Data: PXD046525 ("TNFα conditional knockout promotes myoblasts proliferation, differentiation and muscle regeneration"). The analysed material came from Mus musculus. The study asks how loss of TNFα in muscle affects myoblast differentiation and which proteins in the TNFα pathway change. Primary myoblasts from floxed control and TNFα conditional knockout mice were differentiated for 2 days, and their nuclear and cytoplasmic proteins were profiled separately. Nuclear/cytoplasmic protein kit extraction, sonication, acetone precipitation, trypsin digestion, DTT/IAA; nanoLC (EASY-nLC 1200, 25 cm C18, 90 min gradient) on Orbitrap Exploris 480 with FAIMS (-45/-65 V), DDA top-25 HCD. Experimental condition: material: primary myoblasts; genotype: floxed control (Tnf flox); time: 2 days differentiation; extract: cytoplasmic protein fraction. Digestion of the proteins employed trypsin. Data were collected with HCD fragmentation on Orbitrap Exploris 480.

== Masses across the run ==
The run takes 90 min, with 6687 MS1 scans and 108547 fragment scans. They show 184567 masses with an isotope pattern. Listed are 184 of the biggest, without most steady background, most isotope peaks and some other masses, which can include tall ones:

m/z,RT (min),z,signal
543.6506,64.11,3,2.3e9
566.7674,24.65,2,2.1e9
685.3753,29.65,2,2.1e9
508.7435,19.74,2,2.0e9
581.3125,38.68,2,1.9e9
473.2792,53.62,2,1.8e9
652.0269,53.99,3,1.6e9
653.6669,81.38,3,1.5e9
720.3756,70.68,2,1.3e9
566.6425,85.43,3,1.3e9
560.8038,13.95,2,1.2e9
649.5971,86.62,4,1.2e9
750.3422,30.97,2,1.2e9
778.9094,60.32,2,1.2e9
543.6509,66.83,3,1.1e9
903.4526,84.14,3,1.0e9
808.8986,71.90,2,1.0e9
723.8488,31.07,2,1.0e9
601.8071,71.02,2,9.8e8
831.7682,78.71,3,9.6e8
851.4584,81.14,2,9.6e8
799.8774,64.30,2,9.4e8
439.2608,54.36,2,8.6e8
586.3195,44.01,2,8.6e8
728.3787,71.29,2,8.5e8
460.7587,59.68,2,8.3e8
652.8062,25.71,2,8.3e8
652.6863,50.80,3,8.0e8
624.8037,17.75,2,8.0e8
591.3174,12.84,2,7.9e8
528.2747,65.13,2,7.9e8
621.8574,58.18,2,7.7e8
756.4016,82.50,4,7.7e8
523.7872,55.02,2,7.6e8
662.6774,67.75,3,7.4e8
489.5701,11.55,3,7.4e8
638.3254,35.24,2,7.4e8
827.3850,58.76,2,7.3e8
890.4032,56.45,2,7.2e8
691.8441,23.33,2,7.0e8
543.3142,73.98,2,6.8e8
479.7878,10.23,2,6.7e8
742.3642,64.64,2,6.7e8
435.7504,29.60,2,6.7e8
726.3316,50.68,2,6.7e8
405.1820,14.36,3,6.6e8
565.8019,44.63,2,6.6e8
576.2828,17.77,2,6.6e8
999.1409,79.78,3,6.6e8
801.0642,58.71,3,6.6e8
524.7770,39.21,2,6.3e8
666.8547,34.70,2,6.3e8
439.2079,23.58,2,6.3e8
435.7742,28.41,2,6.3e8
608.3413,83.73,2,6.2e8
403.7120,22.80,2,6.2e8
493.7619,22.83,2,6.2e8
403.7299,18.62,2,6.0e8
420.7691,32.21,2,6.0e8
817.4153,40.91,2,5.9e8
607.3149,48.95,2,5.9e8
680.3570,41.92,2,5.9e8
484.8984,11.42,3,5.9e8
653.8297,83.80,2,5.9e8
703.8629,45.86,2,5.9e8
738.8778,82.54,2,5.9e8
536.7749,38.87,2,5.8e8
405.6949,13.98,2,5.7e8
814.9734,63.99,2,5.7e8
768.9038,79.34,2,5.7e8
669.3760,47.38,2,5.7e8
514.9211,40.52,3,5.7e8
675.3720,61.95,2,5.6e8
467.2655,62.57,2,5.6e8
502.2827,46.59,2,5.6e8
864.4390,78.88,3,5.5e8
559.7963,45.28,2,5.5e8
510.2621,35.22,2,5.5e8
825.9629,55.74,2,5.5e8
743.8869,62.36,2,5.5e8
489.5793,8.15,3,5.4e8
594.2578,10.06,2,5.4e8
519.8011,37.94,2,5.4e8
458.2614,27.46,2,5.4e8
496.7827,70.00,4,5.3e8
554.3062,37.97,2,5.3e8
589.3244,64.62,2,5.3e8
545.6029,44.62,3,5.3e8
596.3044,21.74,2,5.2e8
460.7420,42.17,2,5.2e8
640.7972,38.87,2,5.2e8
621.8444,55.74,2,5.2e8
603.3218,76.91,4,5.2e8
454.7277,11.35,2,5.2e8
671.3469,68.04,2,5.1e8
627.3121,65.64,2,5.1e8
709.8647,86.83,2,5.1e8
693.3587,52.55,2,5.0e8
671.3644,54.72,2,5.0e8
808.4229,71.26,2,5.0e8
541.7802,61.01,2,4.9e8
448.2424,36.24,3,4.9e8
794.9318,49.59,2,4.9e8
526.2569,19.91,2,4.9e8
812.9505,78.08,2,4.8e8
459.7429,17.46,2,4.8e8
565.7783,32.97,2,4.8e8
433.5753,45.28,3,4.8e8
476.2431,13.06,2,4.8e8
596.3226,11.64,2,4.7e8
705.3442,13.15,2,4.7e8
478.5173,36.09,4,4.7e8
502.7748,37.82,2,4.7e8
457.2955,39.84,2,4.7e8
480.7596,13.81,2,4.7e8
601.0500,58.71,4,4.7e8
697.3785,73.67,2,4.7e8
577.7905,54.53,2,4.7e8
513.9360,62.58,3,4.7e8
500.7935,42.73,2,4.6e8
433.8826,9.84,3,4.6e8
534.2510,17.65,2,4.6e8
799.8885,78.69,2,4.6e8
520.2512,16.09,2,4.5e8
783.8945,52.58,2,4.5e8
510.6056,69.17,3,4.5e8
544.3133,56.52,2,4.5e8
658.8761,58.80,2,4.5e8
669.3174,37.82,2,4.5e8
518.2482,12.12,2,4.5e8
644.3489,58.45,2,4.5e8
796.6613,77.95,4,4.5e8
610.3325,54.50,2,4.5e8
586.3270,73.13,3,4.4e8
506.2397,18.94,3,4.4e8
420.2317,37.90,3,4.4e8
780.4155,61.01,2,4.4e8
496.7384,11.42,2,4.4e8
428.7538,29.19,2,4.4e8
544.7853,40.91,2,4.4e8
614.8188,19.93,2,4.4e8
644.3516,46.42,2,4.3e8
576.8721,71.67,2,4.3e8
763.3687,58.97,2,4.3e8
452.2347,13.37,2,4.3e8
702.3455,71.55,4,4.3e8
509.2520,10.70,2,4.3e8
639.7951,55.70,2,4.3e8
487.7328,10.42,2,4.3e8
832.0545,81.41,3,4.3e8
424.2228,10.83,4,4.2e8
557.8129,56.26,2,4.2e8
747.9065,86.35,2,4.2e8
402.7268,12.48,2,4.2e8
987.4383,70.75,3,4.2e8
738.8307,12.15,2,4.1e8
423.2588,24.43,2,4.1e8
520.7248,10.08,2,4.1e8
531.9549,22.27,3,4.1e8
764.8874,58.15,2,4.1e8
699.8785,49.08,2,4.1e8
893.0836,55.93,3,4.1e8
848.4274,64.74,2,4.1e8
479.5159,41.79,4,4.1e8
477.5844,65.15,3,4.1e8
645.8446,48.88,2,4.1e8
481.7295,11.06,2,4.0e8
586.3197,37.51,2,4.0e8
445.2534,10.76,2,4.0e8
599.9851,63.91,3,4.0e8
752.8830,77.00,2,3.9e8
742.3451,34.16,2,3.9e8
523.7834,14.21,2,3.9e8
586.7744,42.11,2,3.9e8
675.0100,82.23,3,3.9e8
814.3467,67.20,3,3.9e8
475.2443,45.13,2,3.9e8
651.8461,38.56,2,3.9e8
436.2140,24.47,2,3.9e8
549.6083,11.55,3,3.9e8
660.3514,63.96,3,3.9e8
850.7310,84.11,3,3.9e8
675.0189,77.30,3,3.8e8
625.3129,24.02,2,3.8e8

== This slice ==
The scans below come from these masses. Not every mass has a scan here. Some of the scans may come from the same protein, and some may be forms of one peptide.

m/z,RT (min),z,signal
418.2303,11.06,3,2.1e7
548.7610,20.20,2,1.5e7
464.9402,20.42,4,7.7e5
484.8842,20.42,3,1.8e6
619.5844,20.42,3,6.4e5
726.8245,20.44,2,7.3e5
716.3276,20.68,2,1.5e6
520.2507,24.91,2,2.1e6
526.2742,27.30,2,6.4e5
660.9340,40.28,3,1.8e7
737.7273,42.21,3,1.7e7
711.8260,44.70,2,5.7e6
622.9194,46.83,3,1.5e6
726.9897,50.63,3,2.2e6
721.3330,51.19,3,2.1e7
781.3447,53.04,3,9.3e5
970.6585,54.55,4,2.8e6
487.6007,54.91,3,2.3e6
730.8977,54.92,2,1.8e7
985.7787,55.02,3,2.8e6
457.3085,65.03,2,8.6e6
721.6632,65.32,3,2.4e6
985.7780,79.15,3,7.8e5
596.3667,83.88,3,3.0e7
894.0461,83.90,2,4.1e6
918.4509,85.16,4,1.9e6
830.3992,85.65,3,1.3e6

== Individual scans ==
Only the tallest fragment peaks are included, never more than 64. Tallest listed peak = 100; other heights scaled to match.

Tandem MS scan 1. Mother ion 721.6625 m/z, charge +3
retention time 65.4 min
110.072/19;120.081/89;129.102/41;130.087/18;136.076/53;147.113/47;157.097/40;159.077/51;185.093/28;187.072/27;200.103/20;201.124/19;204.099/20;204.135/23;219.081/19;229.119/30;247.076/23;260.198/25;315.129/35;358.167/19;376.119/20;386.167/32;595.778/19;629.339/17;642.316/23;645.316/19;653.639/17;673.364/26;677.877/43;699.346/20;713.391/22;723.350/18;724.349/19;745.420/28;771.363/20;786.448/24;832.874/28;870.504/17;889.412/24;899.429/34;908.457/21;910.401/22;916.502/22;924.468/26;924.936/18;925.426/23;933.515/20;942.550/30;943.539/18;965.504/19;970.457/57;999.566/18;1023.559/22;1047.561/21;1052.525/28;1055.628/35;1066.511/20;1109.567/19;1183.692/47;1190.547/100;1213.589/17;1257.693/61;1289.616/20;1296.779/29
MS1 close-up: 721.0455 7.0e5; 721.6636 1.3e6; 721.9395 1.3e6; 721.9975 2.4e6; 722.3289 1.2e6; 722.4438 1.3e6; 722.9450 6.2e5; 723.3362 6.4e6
Rank 1: N[Deamidated]AQAIEDMVGYAQETQHEK (prob. 98%)
Peaks accounted for: immonium H (110.072), y1-H2O (129.102), y1-NH3 (130.087), immonium Y (136.076), y1 (147.113), a2 (159.077), b2 (187.072), b3 (315.129), internal-EDM (376.119), b4 (386.167), y10^2 (595.778), y5 (642.316), y11^2 (645.316), y6 (771.363), y14^2 (832.874), y15^2 (889.412), y7 (899.429), y16^2 (924.936), y8 (970.457), y10 (1190.547), y11 (1289.616)

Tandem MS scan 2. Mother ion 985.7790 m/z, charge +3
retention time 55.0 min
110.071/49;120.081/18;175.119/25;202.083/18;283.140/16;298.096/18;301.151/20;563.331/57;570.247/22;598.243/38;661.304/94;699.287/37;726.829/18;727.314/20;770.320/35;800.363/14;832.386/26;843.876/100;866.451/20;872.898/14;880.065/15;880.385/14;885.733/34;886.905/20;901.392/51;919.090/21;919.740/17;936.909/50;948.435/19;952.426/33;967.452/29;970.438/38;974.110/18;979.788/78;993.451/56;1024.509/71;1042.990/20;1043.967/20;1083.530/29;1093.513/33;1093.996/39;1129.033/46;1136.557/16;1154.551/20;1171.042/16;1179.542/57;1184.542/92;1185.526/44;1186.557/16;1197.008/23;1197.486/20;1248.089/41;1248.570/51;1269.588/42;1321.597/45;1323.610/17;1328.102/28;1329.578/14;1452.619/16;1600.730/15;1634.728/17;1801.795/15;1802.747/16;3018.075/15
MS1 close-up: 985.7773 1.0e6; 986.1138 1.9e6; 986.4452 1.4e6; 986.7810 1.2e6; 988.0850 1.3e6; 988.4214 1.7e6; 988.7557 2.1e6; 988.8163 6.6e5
Rank 1: NSVC[Carbamidomethyl]HTATVIAN[Deamidated]SFMHC[Carbamidomethyl]GTTSDQFLR (prob. 99%)
Peaks accounted for: immonium H (110.071), immonium F (120.081), y1 (175.119), b2 (202.083), b3-H2O (283.140), internal-C[Carbamidomethyl]H (298.096), b3 (301.151), y4 (563.331), a5 (570.247), b5 (598.243), y11^2 (661.304), b6 (699.287), y12^2 (726.829), b7 (770.320), y13^2 (800.363), y14^2 (843.876), y7 (866.451), y23^3 (885.733), y15^2 (901.392), y16^2 (936.909), b9-H2O (952.426), b9 (970.438), p-H2O^3 (979.788), y17^2 (993.451), y9 (1024.509), y18^2 (1042.990), b10 (1083.530), y19^2 (1093.513), y20^2 (1129.033), b11-H2O (1136.557), b11 (1154.551), y21-NH3^2 (1171.042), y21^2 (1179.542), y10 (1184.542), b22^2 (1197.008), y22^2 (1248.089), b12 (1269.588), y11 (1321.597), y23^2 (1328.102), y12 (1452.619), b15 (1634.728), y15 (1801.795)

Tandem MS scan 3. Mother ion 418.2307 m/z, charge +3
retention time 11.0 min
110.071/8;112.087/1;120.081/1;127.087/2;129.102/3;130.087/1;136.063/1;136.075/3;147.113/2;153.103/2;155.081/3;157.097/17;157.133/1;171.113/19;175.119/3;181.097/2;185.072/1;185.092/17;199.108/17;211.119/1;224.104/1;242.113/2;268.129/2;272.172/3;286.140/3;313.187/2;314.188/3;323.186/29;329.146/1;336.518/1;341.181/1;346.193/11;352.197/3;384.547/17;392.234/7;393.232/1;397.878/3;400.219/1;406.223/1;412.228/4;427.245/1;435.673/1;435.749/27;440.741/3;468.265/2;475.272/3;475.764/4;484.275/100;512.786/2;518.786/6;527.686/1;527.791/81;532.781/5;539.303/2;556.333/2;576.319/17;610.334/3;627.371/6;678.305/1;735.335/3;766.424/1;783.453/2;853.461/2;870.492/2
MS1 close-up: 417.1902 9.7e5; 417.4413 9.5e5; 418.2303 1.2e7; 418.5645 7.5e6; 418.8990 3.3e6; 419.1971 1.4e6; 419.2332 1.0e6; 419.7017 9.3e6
Rank 1: TPSPSGVAAGRPR (prob. 99%)
Peaks accounted for: immonium R-NH3 (112.087), internal-GV-CO (129.102), internal-GV (157.097), a2 (171.113), y1 (175.119), b2-H2O (181.097), internal-PS (185.092), b2 (199.108), internal-PSG-H2O (224.104), internal-PSG (242.113), b3-H2O (268.129), y2 (272.172), b3 (286.140), y6^2 (314.188), y10^3 (323.186), internal-SPSG (329.146), internal-PSGV (341.181), y11^3 (352.197), y12^3 (384.547), y8^2 (392.234), p-H2O^3 (412.228), y9^2 (435.749), y4-NH3 (468.265), y10-H2O^2 (475.272), y10-NH3^2 (475.764), y10^2 (484.275), y11-H2O^2 (518.786), y11^2 (527.791), y5-NH3 (539.303), y5 (556.333), y12^2 (576.319), y6 (627.371), y8 (783.453), y9-NH3 (853.461), y9 (870.492)

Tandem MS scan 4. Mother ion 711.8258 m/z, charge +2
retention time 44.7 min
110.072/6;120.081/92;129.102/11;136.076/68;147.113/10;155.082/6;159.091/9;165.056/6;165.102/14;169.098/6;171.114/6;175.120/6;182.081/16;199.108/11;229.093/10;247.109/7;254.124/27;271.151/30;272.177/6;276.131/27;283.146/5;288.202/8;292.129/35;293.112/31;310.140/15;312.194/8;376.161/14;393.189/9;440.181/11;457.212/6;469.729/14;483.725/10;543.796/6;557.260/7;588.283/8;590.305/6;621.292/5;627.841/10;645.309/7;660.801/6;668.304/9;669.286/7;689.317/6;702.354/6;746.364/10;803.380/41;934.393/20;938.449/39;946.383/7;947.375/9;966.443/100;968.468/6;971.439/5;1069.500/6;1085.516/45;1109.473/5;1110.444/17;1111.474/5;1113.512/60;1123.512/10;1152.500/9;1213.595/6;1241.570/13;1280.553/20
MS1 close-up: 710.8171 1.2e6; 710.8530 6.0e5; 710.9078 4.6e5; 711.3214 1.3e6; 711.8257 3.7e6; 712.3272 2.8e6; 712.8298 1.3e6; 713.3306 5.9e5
Rank 1: NRPGYGTGYFQY (prob. 99%)
Peaks accounted for: immonium F (120.081), immonium Y (136.076), internal-PG (155.082), y1 (182.081), b2-NH3 (254.124), b2 (271.151), y2-H2O (292.129), y2-NH3 (293.112), y2 (310.140), b8-H2O^2 (393.189), y3-NH3 (440.181), y3 (457.212), b9^2 (483.725), b10^2 (557.260), b5 (588.283), b11^2 (621.292), b6 (645.309), b7 (746.364), b8 (803.380), a9 (938.449), b9 (966.443), a10 (1085.516), b10 (1113.512), y10 (1152.500), b11 (1241.570)

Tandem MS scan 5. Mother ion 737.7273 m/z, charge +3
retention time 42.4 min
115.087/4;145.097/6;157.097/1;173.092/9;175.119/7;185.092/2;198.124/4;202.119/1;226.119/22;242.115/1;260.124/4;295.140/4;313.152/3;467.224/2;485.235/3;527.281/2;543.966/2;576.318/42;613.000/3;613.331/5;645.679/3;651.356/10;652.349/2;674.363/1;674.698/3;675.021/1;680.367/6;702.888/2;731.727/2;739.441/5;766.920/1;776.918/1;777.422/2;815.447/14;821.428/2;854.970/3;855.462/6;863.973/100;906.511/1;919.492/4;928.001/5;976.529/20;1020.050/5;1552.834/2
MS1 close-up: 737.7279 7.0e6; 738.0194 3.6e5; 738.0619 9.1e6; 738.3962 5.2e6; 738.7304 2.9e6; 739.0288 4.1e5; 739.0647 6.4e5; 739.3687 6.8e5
Rank 1: TASPQPPQLSNLRPPSHIDR (prob. 99%)
Peaks accounted for: a2 (145.097), internal-SP-CO (157.097), b2 (173.092), y1 (175.119), internal-SP (185.092), internal-PQ-CO (198.124), y3^2 (202.119), internal-PQ (226.119), b3-H2O (242.115), b3 (260.124), internal-SPQ-H2O (295.140), internal-SPQ (313.152), b5-H2O (467.224), b5 (485.235), y17^3 (651.356), y18^3 (680.367), y12^2 (702.888), p-H2O^3 (731.727), y13^2 (766.920), y14^2 (815.447), y7 (821.428), y15-H2O^2 (854.970), y15-NH3^2 (855.462), y15^2 (863.973), y16-NH3^2 (919.492), y16^2 (928.001), y17^2 (976.529), y18^2 (1020.050)

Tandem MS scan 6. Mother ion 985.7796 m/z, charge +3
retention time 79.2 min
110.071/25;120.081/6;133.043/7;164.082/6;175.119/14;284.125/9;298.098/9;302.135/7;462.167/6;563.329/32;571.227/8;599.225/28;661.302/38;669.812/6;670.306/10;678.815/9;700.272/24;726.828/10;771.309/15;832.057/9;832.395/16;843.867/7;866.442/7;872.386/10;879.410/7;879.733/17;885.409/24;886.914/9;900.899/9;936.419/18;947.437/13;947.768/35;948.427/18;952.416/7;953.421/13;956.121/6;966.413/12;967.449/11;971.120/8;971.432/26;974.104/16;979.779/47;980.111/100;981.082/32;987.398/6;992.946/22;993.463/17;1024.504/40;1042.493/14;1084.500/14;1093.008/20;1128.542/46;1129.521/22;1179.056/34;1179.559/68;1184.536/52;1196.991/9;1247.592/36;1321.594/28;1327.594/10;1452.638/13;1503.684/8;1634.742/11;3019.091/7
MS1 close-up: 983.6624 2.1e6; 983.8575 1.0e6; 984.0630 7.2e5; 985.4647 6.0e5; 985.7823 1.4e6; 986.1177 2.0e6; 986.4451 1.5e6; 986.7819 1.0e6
The same precursor as scan 2, but 24 min later. A modification may sit on another residue here, which would move the fragments between the two sites. Recurring here: scan 2's y7, y9, y10, y11, y11^2, y12, y12^2 and y14^2.
Rank 1: N[Deamidated]SVC[Carbamidomethyl]HTATVIANSFMHC[Carbamidomethyl]GTTSDQFLR (prob. 98%)
Peaks accounted for: immonium H (110.071), immonium F (120.081), immonium C(cam) (133.043), y1 (175.119), b3-H2O (284.125), internal-C[Carbamidomethyl]H (298.098), b3 (302.135), b4 (462.167), y4 (563.329), a5 (571.227), b5 (599.225), y11^2 (661.302), b13-H2O^2 (669.812), b13-NH3^2 (670.306), b13^2 (678.815), b6 (700.272), y12^2 (726.828), b7 (771.309), y14^2 (843.867), y7 (866.442), y23^3 (885.409), y15^2 (900.899), y16^2 (936.419), y25^3 (947.437), y25^3 13C (947.768), b9-H2O (953.421), b17^2 (966.413), b9 (971.432), p-H2O^3 (979.779), p-NH3^3 (980.111), y17^2 (992.946), y9 (1024.504), y18^2 (1042.493), b10 (1084.500), y19^2 (1093.008), y20^2 (1128.542), y21^2 (1179.056), y21^2 13C (1179.559), y10 (1184.536), b22^2 (1196.991), y22^2 (1247.592), y11 (1321.594), y23^2 (1327.594), y12 (1452.638), b14 (1503.684), b15 (1634.742)

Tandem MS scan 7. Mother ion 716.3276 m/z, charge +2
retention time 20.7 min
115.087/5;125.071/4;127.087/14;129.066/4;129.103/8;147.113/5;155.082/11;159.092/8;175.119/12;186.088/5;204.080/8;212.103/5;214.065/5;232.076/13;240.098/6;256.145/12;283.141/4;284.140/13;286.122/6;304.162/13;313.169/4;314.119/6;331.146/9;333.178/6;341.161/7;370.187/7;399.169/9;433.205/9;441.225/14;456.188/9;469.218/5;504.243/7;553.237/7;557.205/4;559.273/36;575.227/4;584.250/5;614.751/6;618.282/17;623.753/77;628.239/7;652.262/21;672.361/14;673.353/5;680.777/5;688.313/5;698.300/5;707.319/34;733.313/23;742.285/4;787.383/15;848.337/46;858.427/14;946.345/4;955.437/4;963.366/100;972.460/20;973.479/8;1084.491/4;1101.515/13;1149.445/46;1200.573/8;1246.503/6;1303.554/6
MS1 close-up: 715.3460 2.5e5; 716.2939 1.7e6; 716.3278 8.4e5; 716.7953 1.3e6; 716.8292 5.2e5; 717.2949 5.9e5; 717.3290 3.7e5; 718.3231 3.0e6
Rank 1: QCVENADLPEGEK (prob. 99%)
Peaks accounted for: y1-H2O (129.103), y1 (147.113), a2 (204.080), b2-H2O (214.065), b2 (232.076), b3-NH3 (314.119), b3 (331.146), y3 (333.178), b5-NH3 (557.205), y5 (559.273), b6-NH3 (628.239), y6 (672.361), p-H2O^2 (707.319), b7-H2O (742.285), y7 (787.383), y8 (858.427), y9-NH3 (955.437), y9 (972.460), y10-NH3 (1084.491), y10 (1101.515), y11 (1200.573)

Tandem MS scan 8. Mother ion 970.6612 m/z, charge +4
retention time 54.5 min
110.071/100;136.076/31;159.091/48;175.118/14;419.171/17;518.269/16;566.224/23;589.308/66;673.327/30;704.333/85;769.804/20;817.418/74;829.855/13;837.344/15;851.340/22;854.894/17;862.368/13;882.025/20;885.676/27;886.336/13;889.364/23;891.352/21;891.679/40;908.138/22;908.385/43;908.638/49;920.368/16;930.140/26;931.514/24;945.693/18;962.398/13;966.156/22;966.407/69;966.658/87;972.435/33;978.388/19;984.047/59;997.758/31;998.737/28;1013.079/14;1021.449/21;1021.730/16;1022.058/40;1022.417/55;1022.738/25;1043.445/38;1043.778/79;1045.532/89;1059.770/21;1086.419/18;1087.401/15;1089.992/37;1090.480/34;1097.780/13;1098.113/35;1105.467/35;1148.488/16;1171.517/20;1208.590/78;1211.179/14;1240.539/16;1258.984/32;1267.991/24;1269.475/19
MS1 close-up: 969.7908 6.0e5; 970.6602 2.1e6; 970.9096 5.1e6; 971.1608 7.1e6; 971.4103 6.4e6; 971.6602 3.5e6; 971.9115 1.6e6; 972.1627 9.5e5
Rank 1: YSWEWHSC[Carbamidomethyl]HQHYHSMDEFSHYDLLDANTQR (prob. 99%)
Peaks accounted for: immonium H (110.071), immonium Y (136.076), immonium W (159.091), y1 (175.118), b3-H2O (419.171), y4 (518.269), b4 (566.224), y5 (589.308), y11^2 (673.327), y6 (704.333), b11^2 (769.804), y7 (817.418), b12^2 (851.340), y14^2 (854.894), b6 (889.364), b20^3 (891.352), b20^3 13C (891.679), y28^4 (908.138), y28^4 13C (908.385), y28^4 13C2 (908.638), b21^3 (945.693), p-H2O^4 (966.156), p-NH3^4 (966.407), p-NH3^4 13C (966.658), b22^3 (984.047), y24^3 (997.758), y17^2 (1021.449), b23^3 (1021.730), b23^3 13C (1022.058), y25^3 (1043.445), y25^3 13C (1043.778), y9 (1045.532), b16^2 (1086.419), y18^2 (1089.992), b25^3 (1097.780), b25^3 13C (1098.113), y26^3 (1105.467), y27^3 (1148.488), y19^2 (1171.517), y10 (1208.590), b19-H2O^2 (1258.984), b19^2 (1267.991)

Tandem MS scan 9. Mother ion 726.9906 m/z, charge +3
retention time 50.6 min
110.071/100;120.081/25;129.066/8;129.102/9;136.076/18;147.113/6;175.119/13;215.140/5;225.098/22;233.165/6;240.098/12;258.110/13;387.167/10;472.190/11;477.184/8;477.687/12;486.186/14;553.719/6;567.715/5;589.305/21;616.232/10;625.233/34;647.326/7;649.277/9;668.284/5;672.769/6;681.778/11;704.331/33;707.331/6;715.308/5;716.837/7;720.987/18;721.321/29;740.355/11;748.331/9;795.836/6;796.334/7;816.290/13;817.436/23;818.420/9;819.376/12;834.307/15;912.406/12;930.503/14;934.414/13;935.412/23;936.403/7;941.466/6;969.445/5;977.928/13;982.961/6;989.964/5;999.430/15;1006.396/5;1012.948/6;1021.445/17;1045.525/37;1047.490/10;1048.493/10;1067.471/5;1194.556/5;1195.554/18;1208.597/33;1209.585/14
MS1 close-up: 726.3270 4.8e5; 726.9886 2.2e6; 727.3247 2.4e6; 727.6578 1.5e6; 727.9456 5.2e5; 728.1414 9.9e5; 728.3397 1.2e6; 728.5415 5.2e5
Compared with scan 8, this peptide measures about 1700.67 Da lighter. Recurring here: scan 8's y1, y5, y6, y9, y10 and y17^2.
Rank 1: HSMDEFSHYDLLDANTQR (prob. 99%)
Peaks accounted for: immonium H (110.071), immonium F (120.081), immonium Y (136.076), y1 (175.119), b2 (225.098), b8-H2O^2 (477.184), b8^2 (486.186), b9^2 (567.715), y5 (589.305), b10-H2O^2 (616.232), b10^2 (625.233), b11-H2O^2 (672.769), b11^2 (681.778), y6 (704.331), y12^2 (716.837), p-H2O^3 (720.987), p-NH3^3 (721.321), b13^2 (795.836), b13^2 13C (796.334), b7-H2O (816.290), b7 (834.307), y15^2 (912.406), y8 (930.503), y16^2 (977.928), y17-NH3^2 (1012.948), y17^2 (1021.445), y9 (1045.525), y10 (1208.597)

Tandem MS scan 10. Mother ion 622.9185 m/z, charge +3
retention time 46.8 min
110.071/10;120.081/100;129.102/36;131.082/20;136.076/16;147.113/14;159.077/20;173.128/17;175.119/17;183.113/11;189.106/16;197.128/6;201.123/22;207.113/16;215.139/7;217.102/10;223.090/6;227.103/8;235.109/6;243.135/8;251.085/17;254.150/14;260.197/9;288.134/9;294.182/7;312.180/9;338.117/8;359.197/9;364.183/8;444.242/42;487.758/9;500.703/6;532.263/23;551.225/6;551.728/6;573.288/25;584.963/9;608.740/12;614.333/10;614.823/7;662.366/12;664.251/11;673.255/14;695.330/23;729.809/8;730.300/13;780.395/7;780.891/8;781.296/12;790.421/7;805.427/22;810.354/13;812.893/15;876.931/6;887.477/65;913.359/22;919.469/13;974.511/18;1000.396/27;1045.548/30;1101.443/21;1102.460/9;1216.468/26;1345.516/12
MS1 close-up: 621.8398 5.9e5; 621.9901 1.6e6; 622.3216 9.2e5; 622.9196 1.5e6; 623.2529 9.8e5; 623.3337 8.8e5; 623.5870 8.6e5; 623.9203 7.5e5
Rank 1: ASFCLEDTSCDYGYHR (prob. 99%)
Peaks accounted for: immonium H (110.071), immonium F (120.081), a2 (131.082), immonium Y (136.076), b2 (159.077), y1 (175.119), internal-CL-CO (189.106), internal-SF-CO (207.113), internal-LE-CO (215.139), internal-CL (217.102), internal-FC-CO (223.090), internal-SF (235.109), internal-LE (243.135), internal-FC (251.085), b3-H2O (288.134), y2 (312.180), internal-SFC (338.117), y8^2 (500.703), y4 (532.263), y9^2 (551.225), y9^2 13C (551.728), y10^2 (608.740), y11-H2O^2 (664.251), y11^2 (673.255), y5 (695.330), y12^2 (729.809), y6 (810.354), y7 (913.359), y8 (1000.396), y9 (1101.443), y10 (1216.468), y11 (1345.516)

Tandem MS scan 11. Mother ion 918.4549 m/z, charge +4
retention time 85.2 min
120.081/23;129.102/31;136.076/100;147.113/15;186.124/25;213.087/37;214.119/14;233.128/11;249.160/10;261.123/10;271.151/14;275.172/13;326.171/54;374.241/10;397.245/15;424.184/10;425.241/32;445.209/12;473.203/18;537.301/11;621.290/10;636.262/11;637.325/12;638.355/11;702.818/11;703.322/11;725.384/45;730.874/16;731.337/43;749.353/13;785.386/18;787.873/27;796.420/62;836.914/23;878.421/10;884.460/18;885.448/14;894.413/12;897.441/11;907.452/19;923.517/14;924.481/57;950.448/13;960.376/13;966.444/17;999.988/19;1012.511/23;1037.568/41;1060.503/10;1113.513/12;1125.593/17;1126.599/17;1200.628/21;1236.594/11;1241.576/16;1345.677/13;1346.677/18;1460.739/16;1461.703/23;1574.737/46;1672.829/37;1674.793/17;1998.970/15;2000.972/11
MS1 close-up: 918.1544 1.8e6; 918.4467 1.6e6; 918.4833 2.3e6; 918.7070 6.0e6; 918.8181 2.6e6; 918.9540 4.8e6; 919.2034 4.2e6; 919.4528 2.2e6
Compared with scan 4, this peptide measures about 2248.15 Da heavier. The peaks in common include scan 4's b2, b9, b10, b11 and b11^2.
Rank 1: NRPGYGTGYFQYGLPDLVPDPYYIQASTYVQK (prob. 99%)
Peaks accounted for: immonium F (120.081), y1-H2O (129.102), immonium Y (136.076), y1 (147.113), internal-PD (213.087), internal-PY-CO (233.128), internal-PY (261.123), b2 (271.151), y2 (275.172), internal-LPD (326.171), y3 (374.241), internal-PYY (424.184), internal-PDLV (425.241), internal-PDPY (473.203), y4 (537.301), b11^2 (621.290), y5 (638.355), b12^2 (702.818), b12^2 13C (703.322), y6 (725.384), y12^2 (730.874), b13^2 (731.337), internal-PDPYYI (749.353), b14^2 (787.873), y7 (796.420), y14^2 (836.914), y8-NH3 (907.452), y8 (924.481), b17^2 (950.448), b9 (966.444), b18^2 (999.988), y9 (1037.568), b10 (1113.513), y10 (1200.628), b11 (1241.576), y11-H2O (1345.677), y11-NH3 (1346.677), y12 (1460.739), b14 (1574.737), y14 (1672.829), b18 (1998.970)

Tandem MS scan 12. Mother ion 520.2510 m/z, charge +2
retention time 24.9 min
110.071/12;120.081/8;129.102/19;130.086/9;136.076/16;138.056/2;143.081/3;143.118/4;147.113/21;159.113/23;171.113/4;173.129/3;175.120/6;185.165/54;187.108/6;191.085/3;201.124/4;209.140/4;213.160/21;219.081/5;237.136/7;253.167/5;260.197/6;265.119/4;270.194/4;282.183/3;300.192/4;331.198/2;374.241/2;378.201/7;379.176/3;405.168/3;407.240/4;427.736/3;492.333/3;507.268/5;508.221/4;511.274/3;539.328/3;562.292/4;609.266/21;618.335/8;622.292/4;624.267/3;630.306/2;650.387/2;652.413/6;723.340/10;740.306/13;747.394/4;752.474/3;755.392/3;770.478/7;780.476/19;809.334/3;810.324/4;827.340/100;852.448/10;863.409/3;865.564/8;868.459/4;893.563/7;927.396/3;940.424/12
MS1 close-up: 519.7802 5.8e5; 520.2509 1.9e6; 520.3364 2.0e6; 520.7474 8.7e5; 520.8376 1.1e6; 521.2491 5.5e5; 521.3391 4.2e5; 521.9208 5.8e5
Rank 1: VLSMTETCR (prob. 99%)
Peaks accounted for: internal-LS-CO (173.129), y1 (175.120), a2 (185.165), internal-SM-CO (191.085), internal-LS (201.124), b2 (213.160), internal-SM (219.081), b3-H2O (282.183), b3 (300.192), y3 (379.176), y7-H2O^2 (405.168), y4 (508.221), y5 (609.266), y6 (740.306), y7-H2O (809.334), y7 (827.340), y8 (940.424)

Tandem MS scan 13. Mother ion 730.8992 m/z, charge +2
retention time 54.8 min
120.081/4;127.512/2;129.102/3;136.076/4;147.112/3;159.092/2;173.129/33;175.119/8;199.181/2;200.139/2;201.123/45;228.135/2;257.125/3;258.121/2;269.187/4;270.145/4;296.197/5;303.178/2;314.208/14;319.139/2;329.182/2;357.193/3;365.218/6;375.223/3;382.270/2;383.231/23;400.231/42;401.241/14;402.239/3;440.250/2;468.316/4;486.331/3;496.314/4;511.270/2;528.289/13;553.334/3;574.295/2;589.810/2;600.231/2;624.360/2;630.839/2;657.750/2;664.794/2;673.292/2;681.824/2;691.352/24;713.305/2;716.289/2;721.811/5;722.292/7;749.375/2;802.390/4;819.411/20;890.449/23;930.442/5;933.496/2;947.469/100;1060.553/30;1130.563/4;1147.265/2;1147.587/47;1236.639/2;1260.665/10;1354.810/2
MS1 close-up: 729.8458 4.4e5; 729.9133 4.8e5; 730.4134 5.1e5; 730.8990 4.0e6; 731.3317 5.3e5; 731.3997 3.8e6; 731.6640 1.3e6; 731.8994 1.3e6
Rank 1: SLLSLGAQYQPQR (prob. 99%)
Peaks accounted for: immonium Y (136.076), a2 (173.129), y1 (175.119), b2 (201.123), internal-GAQ (257.125), b3-H2O (296.197), y2 (303.178), b3 (314.208), internal-SLGA (329.182), b4-H2O (383.231), y3 (400.231), b4 (401.241), b5-H2O (496.314), y4 (528.289), b6-H2O (553.334), y10^2 (574.295), y11^2 (630.839), y5 (691.352), y6-NH3 (802.390), y6 (819.411), y7 (890.449), y8-NH3 (930.442), b9 (933.496), y8 (947.469), y9 (1060.553), y10-NH3 (1130.563), y10 (1147.587), y11 (1260.665)

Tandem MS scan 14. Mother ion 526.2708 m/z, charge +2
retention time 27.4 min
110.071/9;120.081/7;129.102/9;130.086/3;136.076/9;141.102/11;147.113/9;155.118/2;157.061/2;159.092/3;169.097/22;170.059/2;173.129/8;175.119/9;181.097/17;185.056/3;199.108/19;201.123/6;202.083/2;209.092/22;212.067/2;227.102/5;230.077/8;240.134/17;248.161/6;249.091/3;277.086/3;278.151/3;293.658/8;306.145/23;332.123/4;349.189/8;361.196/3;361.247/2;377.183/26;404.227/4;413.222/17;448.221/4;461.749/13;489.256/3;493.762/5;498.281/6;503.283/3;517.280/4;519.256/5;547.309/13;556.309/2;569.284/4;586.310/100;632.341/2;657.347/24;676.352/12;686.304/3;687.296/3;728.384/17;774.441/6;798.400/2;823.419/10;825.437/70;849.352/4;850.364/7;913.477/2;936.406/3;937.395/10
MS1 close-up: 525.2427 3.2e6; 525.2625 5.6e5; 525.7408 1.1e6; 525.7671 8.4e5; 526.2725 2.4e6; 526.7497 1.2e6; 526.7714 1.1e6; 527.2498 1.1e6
Rank 1: EPPAAPGAWR (prob. 99%)
Peaks accounted for: internal-PA-CO (141.102), immonium W (159.092), internal-PA (169.097), y1 (175.119), a2 (199.108), b2-H2O (209.092), b2 (227.102), internal-PAA (240.134), y5^2 (293.658), b3-H2O (306.145), y2 (361.196), b4-H2O (377.183), y8^2 (413.222), b5-H2O (448.221), y9^2 (461.749), y4 (489.256), y5-NH3 (569.284), y5 (586.310), y6 (657.347), y7 (728.384), y8 (825.437)

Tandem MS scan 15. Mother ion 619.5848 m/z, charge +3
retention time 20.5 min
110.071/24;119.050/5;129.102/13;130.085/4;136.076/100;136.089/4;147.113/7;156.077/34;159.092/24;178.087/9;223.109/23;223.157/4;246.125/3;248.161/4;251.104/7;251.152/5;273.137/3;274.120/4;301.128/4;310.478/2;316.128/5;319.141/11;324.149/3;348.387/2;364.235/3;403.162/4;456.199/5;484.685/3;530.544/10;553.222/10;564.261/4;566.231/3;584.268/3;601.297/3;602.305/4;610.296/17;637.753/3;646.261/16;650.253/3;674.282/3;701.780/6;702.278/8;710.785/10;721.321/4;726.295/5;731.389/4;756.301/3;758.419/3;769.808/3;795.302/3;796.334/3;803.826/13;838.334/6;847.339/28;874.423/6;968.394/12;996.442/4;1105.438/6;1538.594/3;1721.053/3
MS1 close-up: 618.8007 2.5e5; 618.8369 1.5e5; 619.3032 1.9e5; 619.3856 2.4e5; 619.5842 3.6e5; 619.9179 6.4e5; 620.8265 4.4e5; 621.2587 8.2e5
Rank 1: YSWEWHSC[Carbamidomethyl]HQHYH (prob. 99%)
Peaks accounted for: immonium H (110.071), immonium Y (136.076), y1 (156.077), immonium W (159.092), a2 (223.109), internal-SW-CO (246.125), b2 (251.104), internal-SW (274.120), y2-H2O (301.128), internal-WE (316.128), y2 (319.141), internal-WH (324.149), internal-SWE (403.162), y3 (456.199), y8^2 (553.222), b4 (566.231), y4 (584.268), y9-NH3^2 (637.753), y9^2 (646.261), y10-H2O^2 (701.780), y10-NH3^2 (702.278), y10^2 (710.785), y5 (721.321), b11^2 (769.808), y11-NH3^2 (795.302), y11^2 (803.826), y12-H2O^2 (838.334), y12^2 (847.339), y7 (968.394), y8 (1105.438), b11 (1538.594)

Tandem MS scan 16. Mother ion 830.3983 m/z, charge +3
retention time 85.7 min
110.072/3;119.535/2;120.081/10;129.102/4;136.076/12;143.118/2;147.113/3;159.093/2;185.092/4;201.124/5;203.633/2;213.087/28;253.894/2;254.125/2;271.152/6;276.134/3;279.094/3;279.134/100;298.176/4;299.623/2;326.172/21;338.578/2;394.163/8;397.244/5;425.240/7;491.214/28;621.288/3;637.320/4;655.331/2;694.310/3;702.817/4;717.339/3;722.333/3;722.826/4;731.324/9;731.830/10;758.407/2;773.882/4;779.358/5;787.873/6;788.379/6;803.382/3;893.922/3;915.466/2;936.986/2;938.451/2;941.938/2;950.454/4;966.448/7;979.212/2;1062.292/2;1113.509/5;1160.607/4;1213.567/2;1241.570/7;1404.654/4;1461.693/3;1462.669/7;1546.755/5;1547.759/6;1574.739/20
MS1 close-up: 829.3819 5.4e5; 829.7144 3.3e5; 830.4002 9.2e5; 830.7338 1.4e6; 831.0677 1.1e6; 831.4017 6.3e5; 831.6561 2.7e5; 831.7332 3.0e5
Compared with scan 4, this peptide measures about 1066.54 Da heavier. The peaks in common include scan 4's b2, b8, b9, b10, b11 and b11^2.
Rank 1: NRPGYGTGYFQYGLPDLVPDPY (prob. 99%)
Peaks accounted for: immonium F (120.081), immonium Y (136.076), internal-PD-CO (185.092), internal-PD (213.087), b2-NH3 (254.125), b2 (271.152), internal-FQ (276.134), y2 (279.134), internal-LPD (326.172), y3 (394.163), internal-PDLV (425.240), y4 (491.214), b11^2 (621.288), internal-PDLVPD (637.320), b12-NH3^2 (694.310), b12^2 (702.817), b13-H2O^2 (722.333), b13-NH3^2 (722.826), b13^2 (731.324), b13^2 13C (731.830), b14-NH3^2 (779.358), b14^2 (787.873), b14^2 13C (788.379), b8 (803.382), b16^2 (893.922), a9 (938.451), b17-NH3^2 (941.938), b17^2 (950.454), b9 (966.448), b10 (1113.509), b11 (1241.570), b12 (1404.654), b14 (1574.739)

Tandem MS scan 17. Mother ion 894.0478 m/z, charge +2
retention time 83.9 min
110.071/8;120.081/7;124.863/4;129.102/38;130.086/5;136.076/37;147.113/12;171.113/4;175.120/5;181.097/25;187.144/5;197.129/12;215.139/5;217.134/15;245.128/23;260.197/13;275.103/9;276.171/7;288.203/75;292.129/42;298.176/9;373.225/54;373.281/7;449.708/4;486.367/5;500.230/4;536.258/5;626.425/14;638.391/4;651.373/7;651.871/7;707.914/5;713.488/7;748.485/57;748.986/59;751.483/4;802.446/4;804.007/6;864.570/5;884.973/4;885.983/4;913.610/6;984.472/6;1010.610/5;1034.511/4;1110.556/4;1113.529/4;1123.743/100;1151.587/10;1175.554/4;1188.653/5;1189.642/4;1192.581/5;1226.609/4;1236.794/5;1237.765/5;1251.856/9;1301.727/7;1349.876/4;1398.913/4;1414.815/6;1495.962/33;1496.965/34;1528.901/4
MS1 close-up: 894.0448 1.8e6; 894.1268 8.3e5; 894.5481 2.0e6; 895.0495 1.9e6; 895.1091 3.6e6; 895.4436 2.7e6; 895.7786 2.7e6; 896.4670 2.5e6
Rank 1: YQPFKPLSIGGIIILK (prob. 99%)
Peaks accounted for: immonium F (120.081), y1-H2O (129.102), y1-NH3 (130.086), immonium Y (136.076), y1 (147.113), internal-IG (171.113), internal-PF-CO (217.134), internal-PF (245.128), y2 (260.197), b2-NH3 (275.103), internal-FK (276.171), b2 (292.129), internal-PLS (298.176), internal-PFK (373.225), y3 (373.281), y4 (486.367), b4 (536.258), y12^2 (626.425), b12^2 (651.373), b12^2 13C (651.871), b13^2 (707.914), y7 (713.488), y14^2 (748.485), y14^2 13C (748.986), y15-NH3^2 (804.007), y9 (913.610), y11 (1123.743), b11 (1188.653), y12 (1251.856), b12 (1301.727), y13 (1398.913), b13 (1414.815), y14 (1495.962), y14 13C (1496.965)

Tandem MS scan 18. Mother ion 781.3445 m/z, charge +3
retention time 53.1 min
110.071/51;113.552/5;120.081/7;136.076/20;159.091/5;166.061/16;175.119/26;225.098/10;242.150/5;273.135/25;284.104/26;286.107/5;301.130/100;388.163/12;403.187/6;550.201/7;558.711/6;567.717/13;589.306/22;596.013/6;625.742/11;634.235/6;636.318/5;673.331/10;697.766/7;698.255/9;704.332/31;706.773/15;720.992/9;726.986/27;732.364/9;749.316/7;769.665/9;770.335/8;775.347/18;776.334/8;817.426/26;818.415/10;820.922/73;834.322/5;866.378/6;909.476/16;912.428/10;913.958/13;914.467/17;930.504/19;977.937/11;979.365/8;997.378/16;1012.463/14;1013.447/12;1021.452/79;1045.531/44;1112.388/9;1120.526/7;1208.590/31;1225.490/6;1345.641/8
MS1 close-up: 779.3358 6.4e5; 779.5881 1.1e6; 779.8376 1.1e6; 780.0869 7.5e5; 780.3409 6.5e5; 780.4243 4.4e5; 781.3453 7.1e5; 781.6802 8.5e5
Compared with scan 9, the neutral mass is about 163.06 Da heavier. Shared peaks include scan 9's y1, y5, y6, y8, y9, y10, y16^2 and y17^2. Shifted by that mass, divided by the ion's charge: that scan's b2 to 388.163 (b3 here), b7 to 997.378 (b8 here), b8^2 to 567.717 (b9^2 here), b10^2 to 706.773 (b11^2 here).
Rank 1: YHSMDEFSHYDLLDANTQR (prob. 99%)
Peaks accounted for: immonium H (110.071), immonium F (120.081), immonium Y (136.076), y1 (175.119), internal-HS (225.098), a2 (273.135), b2 (301.130), b3 (388.163), b9-H2O^2 (558.711), b9^2 (567.717), y5 (589.306), b5 (634.235), y11^2 (673.331), b11-H2O^2 (697.766), y6 (704.332), b11^2 (706.773), y18^3 (726.986), p-H2O^3 (775.347), y7 (817.426), y15^2 (912.428), y8 (930.504), y16^2 (977.937), b8-H2O (979.365), b8 (997.378), y17-H2O^2 (1012.463), y17^2 (1021.452), y9 (1045.531), y10 (1208.590), y11 (1345.641)

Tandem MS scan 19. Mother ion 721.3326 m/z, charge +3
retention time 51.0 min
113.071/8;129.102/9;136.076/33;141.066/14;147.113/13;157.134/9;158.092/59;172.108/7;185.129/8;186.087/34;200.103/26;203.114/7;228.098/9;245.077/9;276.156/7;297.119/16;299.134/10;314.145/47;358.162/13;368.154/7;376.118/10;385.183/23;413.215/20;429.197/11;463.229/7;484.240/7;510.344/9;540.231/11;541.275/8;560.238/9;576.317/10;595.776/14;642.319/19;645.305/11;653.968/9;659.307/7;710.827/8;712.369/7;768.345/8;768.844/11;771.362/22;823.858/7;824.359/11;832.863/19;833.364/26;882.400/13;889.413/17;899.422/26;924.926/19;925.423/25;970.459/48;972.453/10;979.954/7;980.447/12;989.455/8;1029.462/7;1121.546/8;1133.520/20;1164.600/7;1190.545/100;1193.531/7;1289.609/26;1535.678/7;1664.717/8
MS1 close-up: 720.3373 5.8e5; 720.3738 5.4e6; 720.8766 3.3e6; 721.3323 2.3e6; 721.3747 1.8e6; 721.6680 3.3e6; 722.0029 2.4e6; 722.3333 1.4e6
Relative to scan 1, the neutral mass is about 0.99 Da lighter. Recurring here: scan 1's y8, y10, y10^2, y11, y11^2, y14^2, y15^2 and y16^2. Moved by the same mass: that scan's b2 to 186.087, b3 to 314.145, b4 to 385.183.
Rank 1: NAQAIEDMVGYAQETQHEK (prob. 99%)
Peaks accounted for: y1-H2O (129.102), immonium Y (136.076), y1 (147.113), internal-AI-CO (157.134), a2 (158.092), internal-AQ-CO (172.108), internal-AI (185.129), b2 (186.087), internal-AQ (200.103), internal-ED (245.077), y2 (276.156), b3-NH3 (297.119), b3 (314.145), internal-IED (358.162), b4-NH3 (368.154), internal-EDM (376.118), b4 (385.183), y3 (413.215), internal-AIED (429.197), y4 (541.275), y10^2 (595.776), y5 (642.319), y11^2 (645.305), y12^2 (710.827), y13^2 (768.345), y13^2 13C (768.844), y6 (771.362), y14-H2O^2 (823.858), y14-NH3^2 (824.359), y14^2 (832.863), y14^2 13C (833.364), y7-NH3 (882.400), y15^2 (889.413), y7 (899.422), y16^2 (924.926), y16^2 13C (925.423), y8 (970.459), b9 (972.453), y17-H2O^2 (979.954), y17-NH3^2 (980.447), b10 (1029.462), y9 (1133.520), y10 (1190.545), y11 (1289.609), y13 (1535.678), y14 (1664.717)

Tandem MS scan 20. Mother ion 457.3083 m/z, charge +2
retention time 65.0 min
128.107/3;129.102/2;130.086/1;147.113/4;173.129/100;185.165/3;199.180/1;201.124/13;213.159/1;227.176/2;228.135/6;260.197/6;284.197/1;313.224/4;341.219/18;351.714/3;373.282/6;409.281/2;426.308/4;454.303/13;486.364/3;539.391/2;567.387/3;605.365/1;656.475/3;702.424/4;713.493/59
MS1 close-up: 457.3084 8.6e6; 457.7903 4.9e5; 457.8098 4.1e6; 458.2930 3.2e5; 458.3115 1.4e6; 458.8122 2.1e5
Compared with scan 17, the neutral mass is about 873.48 Da lighter. The peaks in common include that scan's y1, y2, y3, y4 and y7.
Rank 1: SIGGIIILK (prob. 99%)
Peaks accounted for: y1-H2O (129.102), y1-NH3 (130.086), y1 (147.113), a2 (173.129), internal-II-CO (199.180), b2 (201.124), internal-II (227.176), internal-IGG (228.135), y2 (260.197), internal-GII (284.197), internal-IGGI (341.219), y3 (373.282), y4 (486.364), y6 (656.475), y7 (713.493)

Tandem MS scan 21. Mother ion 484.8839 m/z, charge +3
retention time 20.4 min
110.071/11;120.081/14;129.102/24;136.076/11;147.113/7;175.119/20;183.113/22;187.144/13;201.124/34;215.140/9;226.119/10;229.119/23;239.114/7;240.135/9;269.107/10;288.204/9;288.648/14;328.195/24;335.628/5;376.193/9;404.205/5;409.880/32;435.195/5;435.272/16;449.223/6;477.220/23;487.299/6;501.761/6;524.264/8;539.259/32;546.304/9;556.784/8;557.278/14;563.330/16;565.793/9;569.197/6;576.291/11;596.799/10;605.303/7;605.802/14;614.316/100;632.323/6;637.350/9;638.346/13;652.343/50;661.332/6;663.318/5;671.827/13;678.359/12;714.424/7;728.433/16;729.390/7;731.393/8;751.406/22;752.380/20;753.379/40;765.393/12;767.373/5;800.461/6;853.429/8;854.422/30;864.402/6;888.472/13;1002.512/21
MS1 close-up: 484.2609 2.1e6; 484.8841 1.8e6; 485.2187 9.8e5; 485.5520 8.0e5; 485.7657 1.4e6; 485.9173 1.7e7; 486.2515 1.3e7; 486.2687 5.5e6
Rank 1: MHC[Carbamidomethyl]GTTSDQFLR (prob. 99%)
Peaks accounted for: immonium H (110.071), immonium F (120.081), y1 (175.119), b2 (269.107), y2 (288.204), b6-H2O^2 (335.628), y3 (435.272), y4-NH3 (546.304), y4 (563.330), b5-H2O (569.197), y5-NH3 (661.332), y5 (678.359), y6 (765.393)

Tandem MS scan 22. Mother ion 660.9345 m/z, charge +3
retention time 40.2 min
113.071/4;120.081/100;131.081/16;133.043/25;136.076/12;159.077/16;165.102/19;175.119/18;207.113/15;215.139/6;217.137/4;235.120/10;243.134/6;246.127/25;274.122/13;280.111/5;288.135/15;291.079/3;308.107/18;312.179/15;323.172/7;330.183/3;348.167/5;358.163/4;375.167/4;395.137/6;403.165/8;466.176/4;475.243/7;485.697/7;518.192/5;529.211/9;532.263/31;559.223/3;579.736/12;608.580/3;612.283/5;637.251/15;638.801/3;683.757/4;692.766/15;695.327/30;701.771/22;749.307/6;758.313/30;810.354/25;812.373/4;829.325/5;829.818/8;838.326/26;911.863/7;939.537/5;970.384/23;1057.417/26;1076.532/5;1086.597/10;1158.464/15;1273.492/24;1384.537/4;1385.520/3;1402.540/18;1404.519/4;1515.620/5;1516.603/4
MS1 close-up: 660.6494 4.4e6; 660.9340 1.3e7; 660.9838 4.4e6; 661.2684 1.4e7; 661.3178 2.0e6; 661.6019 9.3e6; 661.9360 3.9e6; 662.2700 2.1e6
Relative to scan 10, the neutral mass is about 114.05 Da heavier. The peaks in common include scan 10's b2, y1, y2, y4, y5 and y6.
Rank 1: ASFC[Carbamidomethyl]LEDTSC[Carbamidomethyl]DYGYHR (prob. 99%)
Peaks accounted for: immonium F (120.081), a2 (131.081), immonium C(cam) (133.043), immonium Y (136.076), b2 (159.077), y1 (175.119), internal-LE-CO (215.139), internal-LE (243.134), internal-C[Carbamidomethyl]L-CO (246.127), internal-C[Carbamidomethyl]L (274.122), internal-FC[Carbamidomethyl]-CO (280.111), b3-H2O (288.135), internal-FC[Carbamidomethyl] (308.107), y2 (312.179), y5^2 (348.167), internal-LED (358.163), internal-SFC[Carbamidomethyl] (395.137), internal-C[Carbamidomethyl]LE (403.165), b4 (466.176), y3 (475.243), y7^2 (485.697), internal-C[Carbamidomethyl]LED (518.192), y8^2 (529.211), y4 (532.263), y13^3 (559.223), y9^2 (579.736), y10^2 (637.251), y11-H2O^2 (692.766), y5 (695.327), y11^2 (701.771), y12-H2O^2 (749.307), y12^2 (758.313), y6 (810.354), y13-H2O^2 (829.325), y13-NH3^2 (829.818), y13^2 (838.326), y14^2 (911.863), y7 (970.384), y8 (1057.417), y9 (1158.464), y10 (1273.492), y11-NH3 (1385.520), y11 (1402.540), y12 (1515.620)

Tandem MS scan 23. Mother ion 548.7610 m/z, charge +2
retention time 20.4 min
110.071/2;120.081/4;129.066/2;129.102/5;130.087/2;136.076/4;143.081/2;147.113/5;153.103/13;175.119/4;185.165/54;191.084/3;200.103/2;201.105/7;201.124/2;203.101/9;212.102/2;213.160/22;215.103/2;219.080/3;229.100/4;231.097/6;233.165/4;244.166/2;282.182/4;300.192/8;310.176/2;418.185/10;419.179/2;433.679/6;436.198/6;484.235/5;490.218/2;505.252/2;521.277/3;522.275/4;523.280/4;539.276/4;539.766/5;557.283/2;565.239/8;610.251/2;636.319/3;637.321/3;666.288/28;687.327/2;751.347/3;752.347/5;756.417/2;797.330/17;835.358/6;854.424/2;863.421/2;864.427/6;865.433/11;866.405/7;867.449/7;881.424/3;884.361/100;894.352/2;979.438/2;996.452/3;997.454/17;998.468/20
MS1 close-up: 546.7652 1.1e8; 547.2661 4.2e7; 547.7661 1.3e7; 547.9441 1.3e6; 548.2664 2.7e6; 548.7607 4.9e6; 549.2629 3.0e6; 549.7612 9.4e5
Against scan 12, the neutral mass is about 57.02 Da heavier. Recurring here: that scan's b2, b3 and y1. Moved by the same mass: scan 12's y3 to 436.198, y4 to 565.239, y5 to 666.288, y6 to 797.330, y7 to 884.361.
Rank 1: VLSMTETC[Carbamidomethyl]R (prob. 99%)
Peaks accounted for: y1 (175.119), a2 (185.165), internal-SM-CO (191.084), internal-LS (201.124), internal-TE-CO (203.101), b2 (213.160), internal-SM (219.080), internal-TE (231.097), b3-H2O (282.182), b3 (300.192), y3-H2O (418.185), y7-H2O^2 (433.679), y3 (436.198), y8-H2O^2 (490.218), y4 (565.239), y5 (666.288), y6 (797.330), y7 (884.361), y8-H2O (979.438), y8 (997.454)

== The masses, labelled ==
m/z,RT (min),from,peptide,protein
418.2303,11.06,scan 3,TPSPSGVAAGRPR,Lox
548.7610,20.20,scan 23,VLSMTETC[Carbamidomethyl]R,Psmd1
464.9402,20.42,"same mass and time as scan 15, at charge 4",YSWEWHSC[Carbamidomethyl]HQHYH,Lox
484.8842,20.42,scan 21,MHC[Carbamidomethyl]GTTSDQFLR,Psmd1
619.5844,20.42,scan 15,YSWEWHSC[Carbamidomethyl]HQHYH,Lox
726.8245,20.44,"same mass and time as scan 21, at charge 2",MHC[Carbamidomethyl]GTTSDQFLR,Psmd1
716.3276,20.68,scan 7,QCVENADLPEGEK,Psmd1
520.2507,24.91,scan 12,VLSMTETCR,Psmd1
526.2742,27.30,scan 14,EPPAAPGAWR,Lox
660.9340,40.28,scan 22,ASFC[Carbamidomethyl]LEDTSC[Carbamidomethyl]DYGYHR,Lox
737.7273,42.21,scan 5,TASPQPPQLSNLRPPSHIDR,Lox
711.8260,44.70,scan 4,NRPGYGTGYFQY,Lox
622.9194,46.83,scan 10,ASFCLEDTSCDYGYHR,Lox
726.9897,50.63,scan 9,HSMDEFSHYDLLDANTQR,Lox
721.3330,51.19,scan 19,NAQAIEDMVGYAQETQHEK,Psmd1
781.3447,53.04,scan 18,YHSMDEFSHYDLLDANTQR,Lox
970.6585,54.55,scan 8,YSWEWHSC[Carbamidomethyl]HQHYHSMDEFSHYDLLDANTQR,Lox
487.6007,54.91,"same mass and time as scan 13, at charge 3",SLLSLGAQYQPQR,Lox
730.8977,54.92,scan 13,SLLSLGAQYQPQR,Lox
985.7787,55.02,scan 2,NSVC[Carbamidomethyl]HTATVIAN[Deamidated]SFMHC[Carbamidomethyl]GTTSDQFLR,Psmd1
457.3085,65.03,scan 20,SIGGIIILK,Psmd1
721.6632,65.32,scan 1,N[Deamidated]AQAIEDMVGYAQETQHEK,Psmd1
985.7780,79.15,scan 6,N[Deamidated]SVC[Carbamidomethyl]HTATVIANSFMHC[Carbamidomethyl]GTTSDQFLR,Psmd1
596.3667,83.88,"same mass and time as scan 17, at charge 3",YQPFKPLSIGGIIILK,Psmd1
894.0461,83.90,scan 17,YQPFKPLSIGGIIILK,Psmd1
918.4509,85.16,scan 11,NRPGYGTGYFQYGLPDLVPDPYYIQASTYVQK,Lox
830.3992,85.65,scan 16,NRPGYGTGYFQYGLPDLVPDPY,Lox

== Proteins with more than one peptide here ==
- Scans 1, 2, 6, 7, 12, 17, 19, 20, 21 and 23: 7 peptides of 26S proteasome non-ATPase regulatory subunit 1 (Psmd1, Q3TXS7). These scans cover residues 111-123, 362-387, 525-543 and 891-915 of its 953 residues.
- Scans 3, 4, 5, 8, 9, 10, 11, 13, 14, 15, 16, 18 and 22: 12 peptides of Protein-lysine 6-oxidase (Lox, P28301). These scans cover residues 28-37, 50-62, 100-112, 140-159, 193-224, 278-307 and 315-330 of its 411 residues.